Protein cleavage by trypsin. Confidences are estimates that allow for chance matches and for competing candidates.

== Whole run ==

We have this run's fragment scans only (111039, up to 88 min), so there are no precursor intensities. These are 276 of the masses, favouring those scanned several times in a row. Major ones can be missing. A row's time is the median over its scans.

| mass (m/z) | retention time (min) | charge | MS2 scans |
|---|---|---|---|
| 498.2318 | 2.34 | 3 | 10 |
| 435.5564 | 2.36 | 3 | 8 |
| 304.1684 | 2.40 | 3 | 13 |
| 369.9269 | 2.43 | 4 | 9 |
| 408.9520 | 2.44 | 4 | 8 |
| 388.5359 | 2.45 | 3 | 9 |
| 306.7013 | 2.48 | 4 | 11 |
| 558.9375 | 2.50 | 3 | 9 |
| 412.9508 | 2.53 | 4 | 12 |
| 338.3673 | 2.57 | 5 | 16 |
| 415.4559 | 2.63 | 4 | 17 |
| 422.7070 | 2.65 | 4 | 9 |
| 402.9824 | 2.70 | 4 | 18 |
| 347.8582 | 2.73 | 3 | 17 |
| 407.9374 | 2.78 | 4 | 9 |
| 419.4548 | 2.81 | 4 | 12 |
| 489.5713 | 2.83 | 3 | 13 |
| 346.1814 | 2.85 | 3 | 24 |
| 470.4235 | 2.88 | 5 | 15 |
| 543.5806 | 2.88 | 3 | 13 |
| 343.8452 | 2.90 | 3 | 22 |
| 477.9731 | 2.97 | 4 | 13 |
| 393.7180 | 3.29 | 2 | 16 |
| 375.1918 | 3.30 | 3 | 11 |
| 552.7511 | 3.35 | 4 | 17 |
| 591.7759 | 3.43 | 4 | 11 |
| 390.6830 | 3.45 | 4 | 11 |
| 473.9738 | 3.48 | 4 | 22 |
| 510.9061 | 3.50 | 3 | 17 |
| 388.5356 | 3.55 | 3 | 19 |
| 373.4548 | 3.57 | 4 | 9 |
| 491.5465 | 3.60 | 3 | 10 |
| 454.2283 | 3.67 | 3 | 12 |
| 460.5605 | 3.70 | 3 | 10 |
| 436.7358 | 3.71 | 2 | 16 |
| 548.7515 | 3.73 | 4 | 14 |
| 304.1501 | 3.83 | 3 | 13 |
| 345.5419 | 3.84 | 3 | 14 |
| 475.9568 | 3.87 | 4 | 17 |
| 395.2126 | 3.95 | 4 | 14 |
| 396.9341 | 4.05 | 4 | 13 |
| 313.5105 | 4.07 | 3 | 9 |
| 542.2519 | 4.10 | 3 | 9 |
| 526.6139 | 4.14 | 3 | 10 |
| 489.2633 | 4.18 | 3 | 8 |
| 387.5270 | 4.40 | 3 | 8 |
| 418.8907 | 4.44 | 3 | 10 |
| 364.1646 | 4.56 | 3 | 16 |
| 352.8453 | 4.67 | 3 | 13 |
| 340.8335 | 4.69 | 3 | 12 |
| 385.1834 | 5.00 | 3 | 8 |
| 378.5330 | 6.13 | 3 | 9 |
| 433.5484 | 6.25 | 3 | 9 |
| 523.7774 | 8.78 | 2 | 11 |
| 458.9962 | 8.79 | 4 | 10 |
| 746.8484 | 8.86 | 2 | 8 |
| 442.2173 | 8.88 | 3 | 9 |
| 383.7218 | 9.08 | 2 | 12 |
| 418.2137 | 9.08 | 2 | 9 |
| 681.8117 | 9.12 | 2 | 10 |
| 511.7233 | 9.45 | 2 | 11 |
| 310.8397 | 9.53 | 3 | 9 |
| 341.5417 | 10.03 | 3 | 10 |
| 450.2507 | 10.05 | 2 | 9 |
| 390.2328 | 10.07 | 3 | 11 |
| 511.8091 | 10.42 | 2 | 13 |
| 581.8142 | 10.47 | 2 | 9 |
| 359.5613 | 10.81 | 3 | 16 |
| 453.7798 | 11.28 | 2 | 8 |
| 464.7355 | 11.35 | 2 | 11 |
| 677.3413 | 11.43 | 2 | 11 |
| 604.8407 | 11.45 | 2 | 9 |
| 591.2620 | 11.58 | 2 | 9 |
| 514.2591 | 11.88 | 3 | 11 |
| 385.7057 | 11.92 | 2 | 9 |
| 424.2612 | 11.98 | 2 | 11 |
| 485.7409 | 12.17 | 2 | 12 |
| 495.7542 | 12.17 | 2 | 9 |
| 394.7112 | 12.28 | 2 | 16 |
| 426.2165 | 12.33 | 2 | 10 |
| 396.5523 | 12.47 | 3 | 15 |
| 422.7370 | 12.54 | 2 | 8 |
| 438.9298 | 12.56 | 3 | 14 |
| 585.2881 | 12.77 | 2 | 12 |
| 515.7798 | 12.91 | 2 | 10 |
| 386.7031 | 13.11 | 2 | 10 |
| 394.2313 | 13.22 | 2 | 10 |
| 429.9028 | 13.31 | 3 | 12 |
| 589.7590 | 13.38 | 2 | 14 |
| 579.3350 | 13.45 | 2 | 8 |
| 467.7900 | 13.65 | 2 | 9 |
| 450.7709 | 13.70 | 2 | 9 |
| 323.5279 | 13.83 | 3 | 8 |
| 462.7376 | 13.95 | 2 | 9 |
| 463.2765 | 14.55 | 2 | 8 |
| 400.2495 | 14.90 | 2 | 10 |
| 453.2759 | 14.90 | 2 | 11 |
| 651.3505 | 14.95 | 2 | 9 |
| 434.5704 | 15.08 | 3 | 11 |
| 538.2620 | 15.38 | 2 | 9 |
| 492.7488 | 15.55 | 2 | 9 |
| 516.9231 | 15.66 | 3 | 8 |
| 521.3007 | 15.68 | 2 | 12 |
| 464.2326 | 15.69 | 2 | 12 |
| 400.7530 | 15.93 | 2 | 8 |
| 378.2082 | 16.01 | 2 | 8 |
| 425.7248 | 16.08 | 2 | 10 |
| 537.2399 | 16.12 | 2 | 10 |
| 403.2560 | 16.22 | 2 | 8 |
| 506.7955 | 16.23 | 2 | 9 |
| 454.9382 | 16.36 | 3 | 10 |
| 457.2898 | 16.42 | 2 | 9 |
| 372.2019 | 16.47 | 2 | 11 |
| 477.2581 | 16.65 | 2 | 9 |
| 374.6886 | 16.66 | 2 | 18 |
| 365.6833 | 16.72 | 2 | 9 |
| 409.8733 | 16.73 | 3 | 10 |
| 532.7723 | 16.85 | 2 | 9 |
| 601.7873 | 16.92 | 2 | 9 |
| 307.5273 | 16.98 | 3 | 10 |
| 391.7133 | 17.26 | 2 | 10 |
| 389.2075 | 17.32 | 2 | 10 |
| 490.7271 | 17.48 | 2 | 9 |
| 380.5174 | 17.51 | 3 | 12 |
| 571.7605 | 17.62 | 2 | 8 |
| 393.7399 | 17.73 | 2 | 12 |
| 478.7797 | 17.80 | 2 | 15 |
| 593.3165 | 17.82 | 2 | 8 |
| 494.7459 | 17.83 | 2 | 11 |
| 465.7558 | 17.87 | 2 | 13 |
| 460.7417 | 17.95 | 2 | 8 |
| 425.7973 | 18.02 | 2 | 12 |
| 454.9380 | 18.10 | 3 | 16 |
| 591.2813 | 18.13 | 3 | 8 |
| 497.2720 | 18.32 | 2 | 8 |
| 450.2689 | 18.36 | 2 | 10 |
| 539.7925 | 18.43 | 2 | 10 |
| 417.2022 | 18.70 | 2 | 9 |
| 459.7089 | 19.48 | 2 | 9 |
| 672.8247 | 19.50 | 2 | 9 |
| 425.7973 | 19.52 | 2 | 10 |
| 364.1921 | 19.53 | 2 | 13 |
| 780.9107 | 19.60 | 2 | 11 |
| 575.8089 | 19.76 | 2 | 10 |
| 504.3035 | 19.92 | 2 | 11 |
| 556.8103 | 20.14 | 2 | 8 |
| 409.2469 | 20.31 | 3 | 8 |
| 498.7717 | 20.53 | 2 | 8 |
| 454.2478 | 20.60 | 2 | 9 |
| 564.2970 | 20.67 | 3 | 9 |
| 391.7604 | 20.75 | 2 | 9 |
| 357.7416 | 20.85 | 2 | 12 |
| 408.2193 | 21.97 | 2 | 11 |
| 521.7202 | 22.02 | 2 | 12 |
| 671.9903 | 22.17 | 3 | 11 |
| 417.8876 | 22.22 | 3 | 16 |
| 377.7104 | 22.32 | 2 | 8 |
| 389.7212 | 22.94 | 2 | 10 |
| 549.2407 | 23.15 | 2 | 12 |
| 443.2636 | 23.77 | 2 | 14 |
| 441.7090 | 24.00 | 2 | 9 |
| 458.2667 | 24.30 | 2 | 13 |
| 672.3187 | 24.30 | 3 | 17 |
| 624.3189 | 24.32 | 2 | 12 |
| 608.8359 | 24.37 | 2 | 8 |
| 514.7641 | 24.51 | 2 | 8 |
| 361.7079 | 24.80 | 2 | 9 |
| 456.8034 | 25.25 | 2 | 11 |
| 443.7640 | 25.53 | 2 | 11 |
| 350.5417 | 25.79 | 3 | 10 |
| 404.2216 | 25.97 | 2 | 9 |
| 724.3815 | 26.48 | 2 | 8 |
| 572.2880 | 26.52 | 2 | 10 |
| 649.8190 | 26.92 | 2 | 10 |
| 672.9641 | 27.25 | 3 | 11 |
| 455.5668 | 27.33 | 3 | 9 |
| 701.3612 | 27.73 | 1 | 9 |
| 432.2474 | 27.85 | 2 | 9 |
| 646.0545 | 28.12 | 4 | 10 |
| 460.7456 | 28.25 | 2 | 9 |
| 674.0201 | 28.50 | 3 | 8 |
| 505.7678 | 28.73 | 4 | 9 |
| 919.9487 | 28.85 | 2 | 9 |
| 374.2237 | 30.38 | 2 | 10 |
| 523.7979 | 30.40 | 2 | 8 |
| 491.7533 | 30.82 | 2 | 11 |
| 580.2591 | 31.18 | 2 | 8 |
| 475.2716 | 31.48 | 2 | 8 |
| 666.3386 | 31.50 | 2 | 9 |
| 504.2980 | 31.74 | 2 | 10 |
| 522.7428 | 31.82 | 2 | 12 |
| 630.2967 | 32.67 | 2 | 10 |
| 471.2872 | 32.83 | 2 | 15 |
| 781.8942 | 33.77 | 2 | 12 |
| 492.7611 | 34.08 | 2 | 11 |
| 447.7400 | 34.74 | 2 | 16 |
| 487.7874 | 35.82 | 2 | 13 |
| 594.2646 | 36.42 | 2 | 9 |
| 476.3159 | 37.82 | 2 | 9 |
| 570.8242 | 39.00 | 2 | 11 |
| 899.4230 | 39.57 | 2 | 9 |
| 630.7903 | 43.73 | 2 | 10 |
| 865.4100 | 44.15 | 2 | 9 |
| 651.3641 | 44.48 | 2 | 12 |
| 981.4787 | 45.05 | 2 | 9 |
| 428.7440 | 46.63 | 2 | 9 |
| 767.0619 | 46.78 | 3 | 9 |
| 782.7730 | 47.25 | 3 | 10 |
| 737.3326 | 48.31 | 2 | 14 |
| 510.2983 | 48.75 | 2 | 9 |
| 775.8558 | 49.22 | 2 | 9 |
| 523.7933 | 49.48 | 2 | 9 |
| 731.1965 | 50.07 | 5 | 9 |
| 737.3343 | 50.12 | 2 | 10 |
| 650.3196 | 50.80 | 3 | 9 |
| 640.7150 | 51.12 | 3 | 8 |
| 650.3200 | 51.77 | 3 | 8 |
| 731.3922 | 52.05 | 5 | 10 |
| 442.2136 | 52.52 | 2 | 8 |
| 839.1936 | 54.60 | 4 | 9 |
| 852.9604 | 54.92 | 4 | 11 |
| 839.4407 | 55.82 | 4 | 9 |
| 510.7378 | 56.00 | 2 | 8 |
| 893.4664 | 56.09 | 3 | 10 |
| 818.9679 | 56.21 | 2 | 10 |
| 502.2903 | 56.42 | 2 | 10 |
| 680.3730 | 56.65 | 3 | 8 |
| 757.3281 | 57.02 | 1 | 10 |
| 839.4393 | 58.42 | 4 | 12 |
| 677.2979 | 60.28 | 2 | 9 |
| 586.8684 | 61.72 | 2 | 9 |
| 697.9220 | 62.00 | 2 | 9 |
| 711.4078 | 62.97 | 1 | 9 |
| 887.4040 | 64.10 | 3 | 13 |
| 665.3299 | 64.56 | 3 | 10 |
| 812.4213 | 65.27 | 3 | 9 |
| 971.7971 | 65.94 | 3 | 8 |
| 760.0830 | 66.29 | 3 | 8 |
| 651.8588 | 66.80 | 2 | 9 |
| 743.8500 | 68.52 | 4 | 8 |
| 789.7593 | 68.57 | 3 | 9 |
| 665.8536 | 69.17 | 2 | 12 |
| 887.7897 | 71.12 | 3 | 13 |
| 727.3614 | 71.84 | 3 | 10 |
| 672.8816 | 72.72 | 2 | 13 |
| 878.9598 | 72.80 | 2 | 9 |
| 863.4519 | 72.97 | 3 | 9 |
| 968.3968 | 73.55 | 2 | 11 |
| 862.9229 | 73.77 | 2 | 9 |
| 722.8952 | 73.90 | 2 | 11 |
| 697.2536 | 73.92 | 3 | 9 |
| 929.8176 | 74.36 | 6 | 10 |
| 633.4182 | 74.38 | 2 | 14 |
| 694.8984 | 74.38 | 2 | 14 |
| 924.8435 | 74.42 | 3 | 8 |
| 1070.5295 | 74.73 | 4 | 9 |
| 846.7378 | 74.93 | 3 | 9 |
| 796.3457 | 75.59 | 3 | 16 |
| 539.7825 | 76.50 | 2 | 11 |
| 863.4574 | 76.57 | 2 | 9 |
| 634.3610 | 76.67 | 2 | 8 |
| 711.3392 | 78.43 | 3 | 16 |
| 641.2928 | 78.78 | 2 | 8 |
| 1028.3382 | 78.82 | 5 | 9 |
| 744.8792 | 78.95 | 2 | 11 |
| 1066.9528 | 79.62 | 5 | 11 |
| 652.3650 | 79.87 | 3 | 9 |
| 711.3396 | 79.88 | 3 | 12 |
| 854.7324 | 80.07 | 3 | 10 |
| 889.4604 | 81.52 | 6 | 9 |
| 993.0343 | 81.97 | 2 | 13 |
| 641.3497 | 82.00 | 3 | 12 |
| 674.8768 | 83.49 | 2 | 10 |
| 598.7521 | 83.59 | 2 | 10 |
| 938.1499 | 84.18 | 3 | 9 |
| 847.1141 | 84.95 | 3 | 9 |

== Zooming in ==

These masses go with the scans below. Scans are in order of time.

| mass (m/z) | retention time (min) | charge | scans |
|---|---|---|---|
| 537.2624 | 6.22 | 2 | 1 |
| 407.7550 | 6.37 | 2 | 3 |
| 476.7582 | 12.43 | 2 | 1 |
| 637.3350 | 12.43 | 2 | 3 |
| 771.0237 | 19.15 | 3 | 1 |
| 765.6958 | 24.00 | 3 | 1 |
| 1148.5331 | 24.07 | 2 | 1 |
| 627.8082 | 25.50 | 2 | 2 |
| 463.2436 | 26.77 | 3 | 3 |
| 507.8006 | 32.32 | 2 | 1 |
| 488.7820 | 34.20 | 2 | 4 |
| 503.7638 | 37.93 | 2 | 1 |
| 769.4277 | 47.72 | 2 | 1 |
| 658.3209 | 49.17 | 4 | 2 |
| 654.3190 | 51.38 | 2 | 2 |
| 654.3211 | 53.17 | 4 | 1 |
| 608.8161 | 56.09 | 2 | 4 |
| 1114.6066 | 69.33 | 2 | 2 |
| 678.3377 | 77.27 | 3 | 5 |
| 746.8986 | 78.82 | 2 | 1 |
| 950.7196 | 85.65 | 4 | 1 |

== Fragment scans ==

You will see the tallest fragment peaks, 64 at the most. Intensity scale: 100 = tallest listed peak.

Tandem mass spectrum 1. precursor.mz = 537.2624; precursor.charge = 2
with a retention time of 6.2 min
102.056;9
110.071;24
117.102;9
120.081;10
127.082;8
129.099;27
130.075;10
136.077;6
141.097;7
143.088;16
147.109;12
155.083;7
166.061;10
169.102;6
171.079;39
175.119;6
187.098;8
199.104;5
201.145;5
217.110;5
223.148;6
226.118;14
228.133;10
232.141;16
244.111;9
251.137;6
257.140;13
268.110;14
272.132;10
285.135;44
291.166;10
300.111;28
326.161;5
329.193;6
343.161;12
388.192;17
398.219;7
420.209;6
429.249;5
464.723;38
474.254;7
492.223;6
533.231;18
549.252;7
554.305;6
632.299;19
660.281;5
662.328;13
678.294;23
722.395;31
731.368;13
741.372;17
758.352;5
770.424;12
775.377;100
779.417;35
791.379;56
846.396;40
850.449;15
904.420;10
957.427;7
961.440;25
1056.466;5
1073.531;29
Peak identities:
- 102.056: imm. E
- 175.119: y1+
- 228.133: b2+
- 232.141: y2+
- 343.161: b3+
- 533.231: y5+
- 632.299: y6+
- 731.368: y7+
- 846.396: y8+
- 957.427: y9-NH3+
Candidate: VQDVVGEN[+0.9840]GR
Estimated confidence: 85%

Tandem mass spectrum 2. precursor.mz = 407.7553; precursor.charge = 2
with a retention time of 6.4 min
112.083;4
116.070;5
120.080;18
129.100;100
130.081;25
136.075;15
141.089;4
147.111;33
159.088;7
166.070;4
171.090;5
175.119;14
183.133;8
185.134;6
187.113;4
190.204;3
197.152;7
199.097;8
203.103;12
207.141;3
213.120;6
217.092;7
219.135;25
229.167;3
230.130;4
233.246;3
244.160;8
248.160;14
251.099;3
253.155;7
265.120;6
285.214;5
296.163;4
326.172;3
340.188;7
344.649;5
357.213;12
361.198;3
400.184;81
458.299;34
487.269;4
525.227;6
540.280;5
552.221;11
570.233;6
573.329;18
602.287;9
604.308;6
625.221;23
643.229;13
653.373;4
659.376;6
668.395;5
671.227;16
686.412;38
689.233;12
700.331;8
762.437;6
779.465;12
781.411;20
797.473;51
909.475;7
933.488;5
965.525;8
Peak identities:
- 147.111: y1+
- 248.160: y2+
- 340.188: b3-NH3+
- 357.213: b3+
- 458.299: y4+
- 573.329: y5+
- 668.395: b6+
- 686.412: y6+
Candidate: KLDPLTK
Estimated confidence: 98%

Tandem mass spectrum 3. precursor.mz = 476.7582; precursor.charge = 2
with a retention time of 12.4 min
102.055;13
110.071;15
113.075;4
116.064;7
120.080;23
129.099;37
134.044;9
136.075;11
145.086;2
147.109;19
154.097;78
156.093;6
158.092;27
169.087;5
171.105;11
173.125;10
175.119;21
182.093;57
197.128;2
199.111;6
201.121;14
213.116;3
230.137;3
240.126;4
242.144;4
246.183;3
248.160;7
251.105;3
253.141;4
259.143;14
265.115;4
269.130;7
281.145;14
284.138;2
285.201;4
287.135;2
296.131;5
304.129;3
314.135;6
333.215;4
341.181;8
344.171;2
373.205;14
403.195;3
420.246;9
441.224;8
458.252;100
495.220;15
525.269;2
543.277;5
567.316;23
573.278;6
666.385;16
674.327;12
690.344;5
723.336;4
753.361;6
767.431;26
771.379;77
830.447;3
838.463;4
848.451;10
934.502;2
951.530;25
Peak identities:
- 120.080: imm. F
- 158.092: a2+
- 246.183: y2+
- 259.143: a3+
- 287.135: b3+
- 333.215: y3+
- 420.246: y4+
- 567.316: y5+
- 666.385: y6+
- 767.431: y7+
- 838.463: y8+
Candidate: NATVFSSVK
Estimated confidence: 99%

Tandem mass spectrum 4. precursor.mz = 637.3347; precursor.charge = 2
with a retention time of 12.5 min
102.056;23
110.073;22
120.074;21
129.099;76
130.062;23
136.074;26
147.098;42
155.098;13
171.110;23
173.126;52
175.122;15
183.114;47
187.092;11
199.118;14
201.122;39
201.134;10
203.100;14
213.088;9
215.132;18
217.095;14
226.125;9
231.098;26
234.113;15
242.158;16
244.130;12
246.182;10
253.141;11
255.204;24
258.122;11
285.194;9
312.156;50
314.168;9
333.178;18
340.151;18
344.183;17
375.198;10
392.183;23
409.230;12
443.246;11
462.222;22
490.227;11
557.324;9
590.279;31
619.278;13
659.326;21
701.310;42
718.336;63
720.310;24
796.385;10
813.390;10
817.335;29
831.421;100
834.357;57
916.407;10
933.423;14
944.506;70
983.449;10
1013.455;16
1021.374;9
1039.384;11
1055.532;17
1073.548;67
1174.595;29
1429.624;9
Peak identities:
- 102.056: imm. E
- 183.114: b2-H2O+
- 201.122: b2+
- 213.088: int(TE-H2O)
- 231.098: int(TE)
- 312.156: b3-H2O+
- 333.178: y3+
- 344.183: int(TEL)
- 443.246: b4+
- 462.222: y4+
- 590.279: y5+
- 701.310: y6-NH3+
- 718.336: y6+
- 831.421: y7+
- 944.506: y8+
- 1055.532: y9-H2O+
- 1073.548: y9+
- 1174.595: y10+
Candidate: VTELLQQEGEK
Estimated confidence: 99%

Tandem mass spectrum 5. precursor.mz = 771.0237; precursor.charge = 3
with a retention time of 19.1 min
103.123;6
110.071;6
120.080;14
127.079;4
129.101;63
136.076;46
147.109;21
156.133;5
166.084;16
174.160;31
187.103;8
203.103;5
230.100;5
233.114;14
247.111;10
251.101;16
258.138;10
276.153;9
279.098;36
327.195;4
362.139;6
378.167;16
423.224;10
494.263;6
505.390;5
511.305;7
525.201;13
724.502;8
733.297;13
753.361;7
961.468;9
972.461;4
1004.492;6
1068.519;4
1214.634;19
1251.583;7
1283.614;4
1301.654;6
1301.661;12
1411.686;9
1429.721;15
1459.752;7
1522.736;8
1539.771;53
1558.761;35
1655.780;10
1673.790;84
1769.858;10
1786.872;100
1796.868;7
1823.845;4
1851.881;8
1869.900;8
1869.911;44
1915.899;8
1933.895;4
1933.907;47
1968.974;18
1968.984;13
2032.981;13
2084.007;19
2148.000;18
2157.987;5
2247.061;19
Peak identities:
- 120.080: imm. F
- 129.101: y1-H2O+
- 136.076: imm. Y
- 247.111: int(VM[+15.9949])
- 251.101: a2+
- 276.153: y2+
- 279.098: b2+
- 362.139: int(DVM[+15.9949])
- 378.167: b3+
- 423.224: y3+
- 494.263: y4+
- 525.201: b4+
- 961.468: y8+
- 1214.634: y10+
- 1301.661: y11+
- 1429.721: y12+
- 1558.761: y13+
- 1655.780: y14-H2O+
- 1673.790: y14+
- 1769.858: y15-NH3+
- 1786.872: y15+
- 1869.911: y16-CH4SO+
- 1915.899: y16-H2O+
- 1933.907: y16+
- 1968.974: y17-CH4SO+
- 2032.981: y17+
- 2084.007: y18-CH4SO+
- 2148.000: y18+
Candidate: YDVM[+15.9949]IDEQSPRPNQQAFEK
Estimated confidence: 99%

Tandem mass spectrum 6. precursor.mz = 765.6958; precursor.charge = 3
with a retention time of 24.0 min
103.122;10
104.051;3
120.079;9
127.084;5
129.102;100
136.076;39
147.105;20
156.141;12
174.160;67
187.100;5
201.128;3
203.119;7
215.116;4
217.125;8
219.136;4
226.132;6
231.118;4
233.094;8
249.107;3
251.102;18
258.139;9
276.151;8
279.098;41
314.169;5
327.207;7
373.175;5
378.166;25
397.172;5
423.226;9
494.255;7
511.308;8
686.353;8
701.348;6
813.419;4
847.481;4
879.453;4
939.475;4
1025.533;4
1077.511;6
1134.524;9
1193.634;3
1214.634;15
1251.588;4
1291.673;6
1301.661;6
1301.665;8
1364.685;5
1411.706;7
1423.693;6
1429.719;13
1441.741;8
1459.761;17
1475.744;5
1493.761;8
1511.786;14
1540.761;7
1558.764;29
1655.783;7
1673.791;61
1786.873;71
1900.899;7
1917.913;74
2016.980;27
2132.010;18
Against scan 5, the neutral mass is about 15.98 Da lighter. Recurring here: that scan's b2+, b3+, y3+, y10+, y11+, y12+, y13+ and y15+. Moved by the same mass: scan 5's y16+ to 1917.913, y17+ to 2016.980, y18+ to 2132.010.
Peak identities:
- 104.051: imm. M
- 120.079: imm. F
- 129.102: y1-H2O+
- 136.076: imm. Y
- 231.118: int(VM)
- 251.102: a2+
- 279.098: b2+
- 378.166: b3+
- 423.226: y3+
- 1214.634: y10+
- 1301.661: y11+
- 1411.706: y12-H2O+
- 1429.719: y12+
- 1540.761: y13-H2O+
- 1558.764: y13+
- 1655.783: y14-H2O+
- 1786.873: y15+
- 1900.899: y16-NH3+
- 1917.913: y16+
- 2016.980: y17+
- 2132.010: y18+
Candidate: YDVMIDEQSPRPNQQAFEK
Estimated confidence: 99%

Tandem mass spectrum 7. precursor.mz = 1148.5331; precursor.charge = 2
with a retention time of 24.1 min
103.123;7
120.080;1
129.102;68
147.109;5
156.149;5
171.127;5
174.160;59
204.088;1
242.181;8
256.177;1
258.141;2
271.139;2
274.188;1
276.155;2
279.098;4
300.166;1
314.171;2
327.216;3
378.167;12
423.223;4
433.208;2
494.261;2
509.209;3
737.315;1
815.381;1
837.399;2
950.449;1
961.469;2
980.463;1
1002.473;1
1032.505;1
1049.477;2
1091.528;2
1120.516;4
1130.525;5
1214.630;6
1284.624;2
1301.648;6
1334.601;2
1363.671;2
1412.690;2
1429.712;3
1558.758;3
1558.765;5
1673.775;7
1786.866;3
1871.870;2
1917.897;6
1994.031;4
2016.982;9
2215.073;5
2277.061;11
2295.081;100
Peak identities:
- 120.080: imm. F
- 129.102: y1-H2O+
- 258.141: y2-H2O+
- 276.155: y2+
- 279.098: b2+
- 378.167: b3+
- 423.223: y3+
- 494.261: y4+
- 509.209: b4+
- 737.315: b6+
- 950.449: y16-H2O++
- 961.469: y8+
- 1214.630: y10+
- 1284.624: y11-NH3+
- 1301.648: y11+
- 1334.601: b11+
- 1412.690: y12-NH3+
- 1429.712: y12+
- 1558.758: y13+
- 1673.775: b14+
- 1786.866: y15+
- 1917.897: y16+
- 2016.982: y17+
- 2295.081: precursor+
Candidate: YDVMIDEQSPRPNQQAFEK via the M+1 peak
Estimated confidence: 90%

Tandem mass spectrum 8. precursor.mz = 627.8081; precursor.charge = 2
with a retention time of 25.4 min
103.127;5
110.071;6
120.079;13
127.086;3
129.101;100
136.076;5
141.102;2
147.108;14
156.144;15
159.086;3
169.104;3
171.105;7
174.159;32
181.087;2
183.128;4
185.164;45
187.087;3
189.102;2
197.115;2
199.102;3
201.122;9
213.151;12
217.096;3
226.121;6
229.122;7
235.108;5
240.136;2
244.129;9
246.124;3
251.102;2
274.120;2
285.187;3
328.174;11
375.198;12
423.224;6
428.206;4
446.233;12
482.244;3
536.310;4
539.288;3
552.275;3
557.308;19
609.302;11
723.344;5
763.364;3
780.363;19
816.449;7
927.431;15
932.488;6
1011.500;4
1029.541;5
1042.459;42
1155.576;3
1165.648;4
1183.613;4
Peak identities:
- 120.079: imm. F
- 129.101: y1-H2O+
- 136.076: imm. Y
- 185.164: a2+
- 244.129: y2-NH3+
- 375.198: y4+
- 446.233: y5+
- 609.302: y6+
- 723.344: y7+
- 780.363: y8+
- 927.431: y9+
- 1042.459: y10+
Candidate: VIDFGNYAGGNK
Estimated confidence: 99%

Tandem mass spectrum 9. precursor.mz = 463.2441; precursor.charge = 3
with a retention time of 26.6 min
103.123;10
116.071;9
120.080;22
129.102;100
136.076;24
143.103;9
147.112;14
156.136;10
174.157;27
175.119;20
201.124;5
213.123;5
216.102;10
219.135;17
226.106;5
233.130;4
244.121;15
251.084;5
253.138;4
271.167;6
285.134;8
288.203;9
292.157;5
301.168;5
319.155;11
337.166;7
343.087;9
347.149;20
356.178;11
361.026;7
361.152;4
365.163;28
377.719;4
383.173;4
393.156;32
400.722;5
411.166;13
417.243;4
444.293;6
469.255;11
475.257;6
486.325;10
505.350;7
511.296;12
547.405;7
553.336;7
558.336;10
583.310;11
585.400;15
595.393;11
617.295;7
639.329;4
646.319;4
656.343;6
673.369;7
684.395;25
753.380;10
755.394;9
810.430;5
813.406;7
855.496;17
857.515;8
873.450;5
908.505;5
Peak identities:
- 120.080: imm. F
- 175.119: y1+
- 285.134: b2+
- 288.203: y2+
- 377.719: y7-H2O++
- 444.293: y4+
- 469.255: b4+
- 558.336: y5+
- 656.343: y6-NH3+
- 673.369: y6+
Candidate: FHAIM[+15.9949]VDNGVLR
Estimated confidence: 99%

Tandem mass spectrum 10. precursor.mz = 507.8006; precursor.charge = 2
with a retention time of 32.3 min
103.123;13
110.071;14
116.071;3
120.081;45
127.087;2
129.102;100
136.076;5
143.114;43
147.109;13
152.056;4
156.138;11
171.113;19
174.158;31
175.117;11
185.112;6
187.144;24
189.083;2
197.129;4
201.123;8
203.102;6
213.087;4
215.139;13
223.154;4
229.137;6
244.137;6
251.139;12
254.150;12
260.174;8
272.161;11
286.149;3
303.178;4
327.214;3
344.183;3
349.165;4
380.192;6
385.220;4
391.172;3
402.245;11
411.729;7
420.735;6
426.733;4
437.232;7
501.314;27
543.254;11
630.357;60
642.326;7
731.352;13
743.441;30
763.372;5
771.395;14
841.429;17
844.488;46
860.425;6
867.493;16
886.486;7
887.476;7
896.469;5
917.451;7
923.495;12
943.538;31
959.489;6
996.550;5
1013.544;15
Peak identities:
- 171.113: b2+
- 175.117: y1+
- 254.150: b3-H2O+
- 272.161: b3+
- 286.149: y2-NH3+
- 303.178: y2+
- 344.183: int(TLE)
- 385.220: y3-NH3+
- 402.245: y3+
- 501.314: y4+
- 630.357: y5+
- 743.441: y6+
- 844.488: y7+
Candidate: GITLEVVQR
Estimated confidence: 99%

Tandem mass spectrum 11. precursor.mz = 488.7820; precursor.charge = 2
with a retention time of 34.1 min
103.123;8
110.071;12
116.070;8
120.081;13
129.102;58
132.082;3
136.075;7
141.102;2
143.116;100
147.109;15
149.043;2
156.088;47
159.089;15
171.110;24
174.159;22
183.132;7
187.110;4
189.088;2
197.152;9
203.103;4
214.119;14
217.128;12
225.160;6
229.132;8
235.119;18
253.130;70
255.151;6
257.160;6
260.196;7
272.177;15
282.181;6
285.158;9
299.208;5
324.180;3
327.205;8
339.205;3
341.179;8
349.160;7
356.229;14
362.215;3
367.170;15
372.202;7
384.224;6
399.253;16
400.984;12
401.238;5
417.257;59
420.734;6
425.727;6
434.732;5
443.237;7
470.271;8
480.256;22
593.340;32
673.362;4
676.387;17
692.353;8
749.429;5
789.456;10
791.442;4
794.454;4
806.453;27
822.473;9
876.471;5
Peak identities:
- 110.071: imm. H
- 143.116: a2+
- 171.110: b2+
- 214.119: int(GGV)
- 235.119: y2-H2O+
- 253.130: y2+
- 257.160: a4+
- 285.158: b4+
- 327.205: int(LGGV)
- 349.160: y3-H2O+
- 356.229: a5+
- 367.170: y3+
- 384.224: b5+
- 480.256: y4+
- 593.340: y5+
- 749.429: y7+
- 806.453: y8+
Candidate: GLGGVLINPH
Estimated confidence: 99%

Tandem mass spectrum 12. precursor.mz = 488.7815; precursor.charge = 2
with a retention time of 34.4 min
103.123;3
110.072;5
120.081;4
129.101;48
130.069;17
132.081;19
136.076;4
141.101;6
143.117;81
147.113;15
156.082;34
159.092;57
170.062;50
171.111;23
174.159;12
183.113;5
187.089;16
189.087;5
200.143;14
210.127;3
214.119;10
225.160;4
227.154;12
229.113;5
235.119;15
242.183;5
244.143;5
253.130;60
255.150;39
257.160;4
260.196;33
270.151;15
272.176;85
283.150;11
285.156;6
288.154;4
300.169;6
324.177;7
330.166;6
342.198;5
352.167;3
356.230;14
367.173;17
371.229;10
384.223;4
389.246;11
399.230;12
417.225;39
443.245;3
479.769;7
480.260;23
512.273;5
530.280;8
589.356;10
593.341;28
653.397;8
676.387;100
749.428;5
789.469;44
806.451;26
Same precursor as scan 11 and at about the same time. The peaks in common include that scan's b4+, b5+, y2+, y3+, y4+, y5+, y7+ and y8+.
Peak identities:
- 110.072: imm. H
- 143.117: a2+
- 171.111: b2+
- 200.143: a3+
- 210.127: b3-H2O+
- 214.119: int(GGV)
- 235.119: y2-H2O+
- 253.130: y2+
- 257.160: a4+
- 285.156: b4+
- 356.230: a5+
- 367.173: y3+
- 384.223: b5+
- 480.260: y4+
- 593.341: y5+
- 749.428: y7+
- 806.451: y8+
Candidate: GLGGVLINPH
Estimated confidence: 99%

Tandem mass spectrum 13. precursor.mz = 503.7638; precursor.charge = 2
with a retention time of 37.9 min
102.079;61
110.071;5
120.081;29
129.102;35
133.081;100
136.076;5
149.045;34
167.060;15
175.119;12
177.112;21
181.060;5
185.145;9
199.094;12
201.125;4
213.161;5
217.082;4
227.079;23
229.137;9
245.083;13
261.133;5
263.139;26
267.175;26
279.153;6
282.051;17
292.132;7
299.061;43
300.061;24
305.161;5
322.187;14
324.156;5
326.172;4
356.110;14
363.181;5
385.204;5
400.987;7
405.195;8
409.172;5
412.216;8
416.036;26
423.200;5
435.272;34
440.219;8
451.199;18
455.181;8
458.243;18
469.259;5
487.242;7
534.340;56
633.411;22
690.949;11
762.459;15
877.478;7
Peak identities:
- 120.081: imm. F
- 175.119: y1+
- 217.082: a2+
- 305.161: y2-NH3+
- 322.187: y2+
- 356.110: b3-H2O+
- 435.272: y3+
- 455.181: b4-H2O+
- 534.340: y4+
- 633.411: y5+
- 762.459: y6+
- 877.478: y7+
Candidate: EDEVVLFR
Estimated confidence: 99%

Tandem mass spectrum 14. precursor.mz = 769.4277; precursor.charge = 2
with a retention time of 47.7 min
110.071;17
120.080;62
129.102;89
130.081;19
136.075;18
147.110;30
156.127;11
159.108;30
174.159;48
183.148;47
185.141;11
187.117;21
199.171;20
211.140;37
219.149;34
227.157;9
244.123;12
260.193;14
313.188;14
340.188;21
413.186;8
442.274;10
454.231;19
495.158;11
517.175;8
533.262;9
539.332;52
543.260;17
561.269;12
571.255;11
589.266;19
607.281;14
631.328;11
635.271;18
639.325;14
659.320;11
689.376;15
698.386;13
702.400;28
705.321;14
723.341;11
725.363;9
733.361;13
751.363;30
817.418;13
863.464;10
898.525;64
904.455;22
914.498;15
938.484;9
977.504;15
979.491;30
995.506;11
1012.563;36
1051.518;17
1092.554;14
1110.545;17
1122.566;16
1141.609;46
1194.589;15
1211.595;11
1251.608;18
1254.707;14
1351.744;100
Peak identities:
- 129.102: y1-H2O+
- 260.193: y2+
- 898.525: y8+
- 1012.563: y9+
- 1141.609: y10+
- 1254.707: y11+
- 1351.744: y12+
Candidate: SVPLENPAEVELLK
Estimated confidence: 90%

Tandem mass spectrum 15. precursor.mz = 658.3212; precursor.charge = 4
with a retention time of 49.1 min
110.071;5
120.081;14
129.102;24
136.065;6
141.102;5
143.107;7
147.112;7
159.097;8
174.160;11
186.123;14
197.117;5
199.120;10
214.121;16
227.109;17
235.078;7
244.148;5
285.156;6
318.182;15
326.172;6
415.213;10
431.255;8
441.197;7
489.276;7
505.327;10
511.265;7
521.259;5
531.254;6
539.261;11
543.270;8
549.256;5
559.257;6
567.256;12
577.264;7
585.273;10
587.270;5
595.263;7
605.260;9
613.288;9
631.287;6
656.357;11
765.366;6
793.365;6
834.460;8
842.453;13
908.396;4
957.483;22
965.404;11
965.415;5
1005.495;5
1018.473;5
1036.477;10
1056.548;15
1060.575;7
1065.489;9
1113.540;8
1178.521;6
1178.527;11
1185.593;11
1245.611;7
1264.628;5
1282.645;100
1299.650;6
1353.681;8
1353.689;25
Peak identities:
- 110.071: imm. H
- 129.102: y1-H2O+
- 147.112: y1+
- 235.078: b2+
- 285.156: int(NVA)
- 326.172: int(PEV)
- 415.213: y3+
- 441.197: int(PEVD)
- 543.270: y4+
- 656.357: y5+
- 765.366: a7+
- 793.365: b7+
- 842.453: y7+
- 908.396: b8+
- 957.483: y8+
- 965.404: b9+
- 1056.548: y9+
- 1178.521: b11+
- 1185.593: y10+
- 1264.628: y11-H2O+
- 1282.645: y11+
- 1353.681: y12+
Candidate: SM[+15.9949]KPM[+15.9949]SVDGVNVAPEVDSVLQHMK
Estimated confidence: 99%

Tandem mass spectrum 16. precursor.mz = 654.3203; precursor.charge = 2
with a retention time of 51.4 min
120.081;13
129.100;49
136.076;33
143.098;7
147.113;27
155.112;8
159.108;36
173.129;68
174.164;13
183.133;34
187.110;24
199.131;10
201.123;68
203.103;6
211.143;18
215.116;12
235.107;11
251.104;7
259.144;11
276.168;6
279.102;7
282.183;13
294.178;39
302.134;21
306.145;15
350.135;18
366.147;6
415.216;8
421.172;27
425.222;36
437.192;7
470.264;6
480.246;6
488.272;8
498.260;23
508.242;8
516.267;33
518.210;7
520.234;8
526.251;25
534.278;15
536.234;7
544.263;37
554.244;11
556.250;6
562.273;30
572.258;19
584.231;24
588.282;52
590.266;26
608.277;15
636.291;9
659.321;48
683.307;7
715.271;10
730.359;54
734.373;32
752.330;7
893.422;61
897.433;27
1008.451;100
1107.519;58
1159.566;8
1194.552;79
Peak identities:
- 120.081: imm. F
- 129.100: y1-H2O+
- 136.076: imm. Y
- 147.113: y1+
- 173.129: a2+
- 187.110: int(SV)
- 201.123: b2+
- 235.107: int(YA)
- 276.168: y2-H2O+
- 282.183: b3-H2O+
- 294.178: y2+
- 302.134: int(SVD)
- 306.145: int(YAA)
- 350.135: int(DYA)
- 366.147: int(AYM)
- 415.216: b4+
- 421.172: int(DYAA)
- 425.222: y3+
- 588.282: y4+
- 659.321: y5+
- 730.359: y6+
- 893.422: y7+
- 1008.451: y8+
- 1107.519: y9+
- 1194.552: y10+
Candidate: ISVDYAAYMFK
Estimated confidence: 99%

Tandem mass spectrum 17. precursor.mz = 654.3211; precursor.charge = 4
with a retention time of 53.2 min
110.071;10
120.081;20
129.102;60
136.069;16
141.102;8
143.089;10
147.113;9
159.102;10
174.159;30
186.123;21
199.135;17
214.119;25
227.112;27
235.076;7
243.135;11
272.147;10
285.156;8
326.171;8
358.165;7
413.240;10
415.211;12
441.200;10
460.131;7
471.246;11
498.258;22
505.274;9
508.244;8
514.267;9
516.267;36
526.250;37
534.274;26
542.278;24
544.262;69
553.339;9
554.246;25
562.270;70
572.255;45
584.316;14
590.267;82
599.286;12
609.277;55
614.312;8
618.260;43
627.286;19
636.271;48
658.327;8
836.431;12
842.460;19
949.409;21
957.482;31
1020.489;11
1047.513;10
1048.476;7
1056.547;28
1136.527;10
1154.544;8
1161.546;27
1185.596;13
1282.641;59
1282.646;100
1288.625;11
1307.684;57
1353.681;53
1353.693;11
Relative to scan 15, the neutral mass is about 16.00 Da lighter. Recurring here: that scan's y1+, y3+, y7+, y8+, y9+, y10+, y11+ and y12+. Moved by the same mass: scan 15's b9+ to 949.409.
Peak identities:
- 110.071: imm. H
- 129.102: y1-H2O+
- 147.113: y1+
- 235.076: b2+
- 285.156: int(NVA)
- 326.171: int(PEV)
- 415.211: y3+
- 441.200: int(PEVD)
- 526.250: y4-NH3+
- 842.460: y7+
- 949.409: b9+
- 957.482: y8+
- 1020.489: a10+
- 1048.476: b10+
- 1056.547: y9+
- 1185.596: y10+
- 1282.646: y11+
- 1353.681: y12+
Candidate: SM[+15.9949]KPMSVDGVNVAPEVDSVLQHMK
Estimated confidence: 60%
Runners-up: SMKPM[+15.9949]SVDGVNVAPEVDSVLQHMK 30%
The site of the modification is ambiguous.

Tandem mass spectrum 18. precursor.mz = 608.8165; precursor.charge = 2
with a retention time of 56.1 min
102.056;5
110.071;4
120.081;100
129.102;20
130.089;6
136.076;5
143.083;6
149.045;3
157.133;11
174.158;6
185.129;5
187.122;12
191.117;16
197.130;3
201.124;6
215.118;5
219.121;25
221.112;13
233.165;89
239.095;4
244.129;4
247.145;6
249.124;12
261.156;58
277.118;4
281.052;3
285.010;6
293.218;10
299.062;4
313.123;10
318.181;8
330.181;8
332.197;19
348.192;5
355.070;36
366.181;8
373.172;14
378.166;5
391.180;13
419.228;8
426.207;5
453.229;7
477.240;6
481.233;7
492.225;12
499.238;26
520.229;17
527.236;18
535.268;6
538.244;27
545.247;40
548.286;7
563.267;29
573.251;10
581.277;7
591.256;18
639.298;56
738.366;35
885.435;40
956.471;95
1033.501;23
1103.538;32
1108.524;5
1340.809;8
Peak identities:
- 102.056: imm. E
- 120.081: imm. F
- 129.102: y1-H2O+
- 201.124: int(VT)
- 233.165: a2+
- 244.129: y2-H2O+
- 247.145: int(FV)
- 249.124: int(TF)
- 261.156: b2+
- 277.118: int(FE)
- 318.181: int(AFV)
- 330.181: int(FVT-H2O)
- 332.197: b3+
- 348.192: int(FVT)
- 366.181: int(FAF)
- 373.172: y3-H2O+
- 378.166: int(TFE)
- 391.180: y3+
- 419.228: int(AFVT)
- 538.244: y4+
- 639.298: y5+
- 738.366: y6+
- 885.435: y7+
- 956.471: y8+
- 1103.538: y9+
Candidate: IFAFVTFEDK
Estimated confidence: 99%

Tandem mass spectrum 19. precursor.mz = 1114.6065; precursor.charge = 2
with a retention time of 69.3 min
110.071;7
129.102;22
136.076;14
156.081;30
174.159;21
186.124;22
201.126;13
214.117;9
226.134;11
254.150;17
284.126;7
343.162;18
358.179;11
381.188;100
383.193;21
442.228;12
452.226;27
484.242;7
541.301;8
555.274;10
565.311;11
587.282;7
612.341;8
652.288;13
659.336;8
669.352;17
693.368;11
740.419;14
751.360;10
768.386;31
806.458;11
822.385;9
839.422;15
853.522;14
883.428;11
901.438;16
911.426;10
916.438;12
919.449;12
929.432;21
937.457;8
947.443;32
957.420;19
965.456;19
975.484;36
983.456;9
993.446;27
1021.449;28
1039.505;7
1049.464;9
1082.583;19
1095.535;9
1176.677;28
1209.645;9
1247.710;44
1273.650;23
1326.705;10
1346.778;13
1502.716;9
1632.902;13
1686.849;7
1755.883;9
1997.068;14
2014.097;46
Peak identities:
- 110.071: imm. H
- 186.124: a2+
- 214.117: b2+
- 254.150: int(VPG)
- 381.188: y4+
- 383.193: int(PGVE)
- 452.226: y5+
- 484.242: int(PGVET)
- 555.274: int(PGVETA)
- 565.311: y6+
- 693.368: y7+
- 751.360: b8-NH3+
- 768.386: b8+
- 806.458: y8+
- 1176.677: y12+
- 1247.710: y13+
- 1346.778: y14+
- 1632.902: y17+
- 1997.068: y21-H2O+
Candidate: NVPGVETANVASLGLLQLAPGAH
Estimated confidence: 99%

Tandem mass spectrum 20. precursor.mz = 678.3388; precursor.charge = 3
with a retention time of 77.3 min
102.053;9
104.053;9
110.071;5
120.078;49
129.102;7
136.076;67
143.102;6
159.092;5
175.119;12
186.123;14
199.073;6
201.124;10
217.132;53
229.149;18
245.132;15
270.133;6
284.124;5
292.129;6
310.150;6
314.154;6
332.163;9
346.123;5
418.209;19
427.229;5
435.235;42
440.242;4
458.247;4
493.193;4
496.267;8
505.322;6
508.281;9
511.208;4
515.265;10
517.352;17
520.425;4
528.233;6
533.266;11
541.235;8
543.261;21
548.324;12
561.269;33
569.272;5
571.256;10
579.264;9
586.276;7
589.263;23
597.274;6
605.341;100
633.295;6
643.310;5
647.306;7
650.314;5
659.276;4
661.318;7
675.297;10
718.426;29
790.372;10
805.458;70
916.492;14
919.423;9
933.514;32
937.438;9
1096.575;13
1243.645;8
Peak identities:
- 104.053: imm. M
- 120.078: imm. F
- 136.076: imm. Y
- 175.119: y1+
- 201.124: int(IS)
- 245.132: b2+
- 292.129: int(YQ)
- 314.154: b3-H2O+
- 332.163: b3+
- 346.123: int(SEE)
- 418.209: y3-NH3+
- 435.235: y3+
- 493.193: int(SEEF)
- 548.324: y4+
- 605.341: y5+
- 643.310: b6-H2O+
- 661.318: b6+
- 718.426: y6+
- 790.372: b7+
- 805.458: y7+
- 916.492: y8-NH3+
- 919.423: b8-H2O+
- 933.514: y8+
- 937.438: b8+
- 1096.575: y9+
- 1243.645: y10+
Candidate: MISLSEEFYQSLGLPYR
Estimated confidence: 99%

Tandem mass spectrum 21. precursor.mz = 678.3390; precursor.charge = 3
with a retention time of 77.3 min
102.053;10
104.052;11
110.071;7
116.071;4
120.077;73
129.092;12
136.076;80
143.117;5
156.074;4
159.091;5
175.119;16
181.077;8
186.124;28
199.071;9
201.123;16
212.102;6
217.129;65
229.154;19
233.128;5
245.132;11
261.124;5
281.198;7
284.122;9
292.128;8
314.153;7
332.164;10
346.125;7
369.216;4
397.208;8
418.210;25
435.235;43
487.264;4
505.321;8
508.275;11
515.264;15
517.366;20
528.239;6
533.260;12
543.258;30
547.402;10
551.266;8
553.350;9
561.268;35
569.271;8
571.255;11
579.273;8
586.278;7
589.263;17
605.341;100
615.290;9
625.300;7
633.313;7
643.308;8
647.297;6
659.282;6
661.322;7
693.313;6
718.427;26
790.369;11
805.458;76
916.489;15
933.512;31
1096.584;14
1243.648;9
Same precursor as scan 20 and at about the same time. Recurring here: scan 20's y1+, y3+, y5+, y6+, y7+, y8+, y9+ and y10+.
Peak identities:
- 104.052: imm. M
- 136.076: imm. Y
- 175.119: y1+
- 201.123: int(IS)
- 233.128: int(PY-CO)
- 245.132: b2+
- 261.124: int(PY)
- 292.128: int(YQ)
- 314.153: b3-H2O+
- 332.164: b3+
- 346.125: int(SEE)
- 418.210: y3-NH3+
- 435.235: y3+
- 605.341: y5+
- 643.308: b6-H2O+
- 661.322: b6+
- 718.427: y6+
- 790.369: b7+
- 805.458: y7+
- 916.489: y8-NH3+
- 933.512: y8+
- 1096.584: y9+
- 1243.648: y10+
Candidate: MISLSEEFYQSLGLPYR
Estimated confidence: 99%

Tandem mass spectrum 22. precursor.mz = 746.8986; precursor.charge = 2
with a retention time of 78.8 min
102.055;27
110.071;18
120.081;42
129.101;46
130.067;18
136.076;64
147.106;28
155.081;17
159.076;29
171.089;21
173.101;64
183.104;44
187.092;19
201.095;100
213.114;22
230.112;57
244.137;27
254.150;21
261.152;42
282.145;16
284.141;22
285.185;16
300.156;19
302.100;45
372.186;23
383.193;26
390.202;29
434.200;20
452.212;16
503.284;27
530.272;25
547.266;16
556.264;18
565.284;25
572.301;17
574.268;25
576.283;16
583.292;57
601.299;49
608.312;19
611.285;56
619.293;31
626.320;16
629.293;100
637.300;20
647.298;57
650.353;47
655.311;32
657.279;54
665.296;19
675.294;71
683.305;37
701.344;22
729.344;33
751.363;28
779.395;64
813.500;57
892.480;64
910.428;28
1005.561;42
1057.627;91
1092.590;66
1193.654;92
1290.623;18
Peak identities:
- 102.055: a1+
- 120.081: imm. F
- 129.101: y1-H2O+
- 261.152: y2+
- 282.145: b3-H2O+
- 300.156: b3+
- 372.186: y3-H2O+
- 383.193: b4-H2O+
- 390.202: y3+
- 503.284: y4+
- 650.353: y5+
- 779.395: y6+
- 892.480: y7+
- 1005.561: y8+
- 1092.590: y9+
- 1193.654: y10+
Candidate: EAVTSLLEFLENK
Estimated confidence: 99%

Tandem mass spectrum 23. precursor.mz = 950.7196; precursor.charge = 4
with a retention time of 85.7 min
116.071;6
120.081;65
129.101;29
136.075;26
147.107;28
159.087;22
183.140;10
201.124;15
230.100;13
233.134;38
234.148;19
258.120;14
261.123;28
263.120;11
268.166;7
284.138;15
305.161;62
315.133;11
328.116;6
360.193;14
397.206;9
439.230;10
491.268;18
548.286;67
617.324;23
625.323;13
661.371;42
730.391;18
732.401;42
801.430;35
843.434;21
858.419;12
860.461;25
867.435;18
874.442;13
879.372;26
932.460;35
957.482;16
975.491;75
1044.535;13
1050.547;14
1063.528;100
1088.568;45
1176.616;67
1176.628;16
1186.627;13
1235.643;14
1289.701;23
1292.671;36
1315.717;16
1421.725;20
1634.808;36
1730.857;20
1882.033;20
Peak identities:
- 120.081: imm. F
- 129.101: y1-H2O+
- 136.075: imm. Y
- 201.124: int(VT)
- 234.148: y2+
- 261.123: int(PY)
- 268.166: int(PIG)
- 315.133: int(QEG)
- 328.116: int(DDP)
- 360.193: int(PYV)
- 491.268: y4+
- 548.286: y5+
- 661.371: y6+
- 730.391: b6+
- 732.401: y7+
- 801.430: b7+
- 843.434: y8-NH3+
- 860.461: y8+
- 957.482: y9-H2O+
- 975.491: y9+
- 1063.528: b9+
- 1088.568: y10+
- 1176.616: b10+
- 1235.643: y11+
- 1289.701: b11+
- 1292.671: y12+
- 1421.725: y13+
Candidate: IPIGYWAFDLLDDDPYVTGVQEGFLDQAIGWASK
Estimated confidence: 90%

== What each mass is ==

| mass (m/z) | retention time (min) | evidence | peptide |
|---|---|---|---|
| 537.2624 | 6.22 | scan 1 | VQDVVGEN[+0.9840]GR |
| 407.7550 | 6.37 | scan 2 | KLDPLTK |
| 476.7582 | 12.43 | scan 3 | NATVFSSVK |
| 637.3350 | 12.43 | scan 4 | VTELLQQEGEK |
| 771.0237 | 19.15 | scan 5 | YDVM[+15.9949]IDEQSPRPNQQAFEK |
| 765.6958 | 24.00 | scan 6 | YDVMIDEQSPRPNQQAFEK |
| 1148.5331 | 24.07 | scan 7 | YDVMIDEQSPRPNQQAFEK via the M+1 peak |
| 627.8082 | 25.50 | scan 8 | VIDFGNYAGGNK |
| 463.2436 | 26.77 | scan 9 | FHAIM[+15.9949]VDNGVLR |
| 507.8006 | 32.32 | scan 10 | GITLEVVQR |
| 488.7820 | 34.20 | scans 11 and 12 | GLGGVLINPH |
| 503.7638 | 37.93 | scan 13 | EDEVVLFR |
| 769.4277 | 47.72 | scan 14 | SVPLENPAEVELLK |
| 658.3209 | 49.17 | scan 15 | SM[+15.9949]KPM[+15.9949]SVDGVNVAPEVDSVLQHMK |
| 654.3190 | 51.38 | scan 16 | ISVDYAAYMFK |
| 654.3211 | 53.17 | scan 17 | SM[+15.9949]KPMSVDGVNVAPEVDSVLQHMK (site uncertain) |
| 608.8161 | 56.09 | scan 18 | IFAFVTFEDK |
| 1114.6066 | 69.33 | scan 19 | NVPGVETANVASLGLLQLAPGAH |
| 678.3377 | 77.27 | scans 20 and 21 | MISLSEEFYQSLGLPYR |
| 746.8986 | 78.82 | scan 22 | EAVTSLLEFLENK |
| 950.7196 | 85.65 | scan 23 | IPIGYWAFDLLDDDPYVTGVQEGFLDQAIGWASK |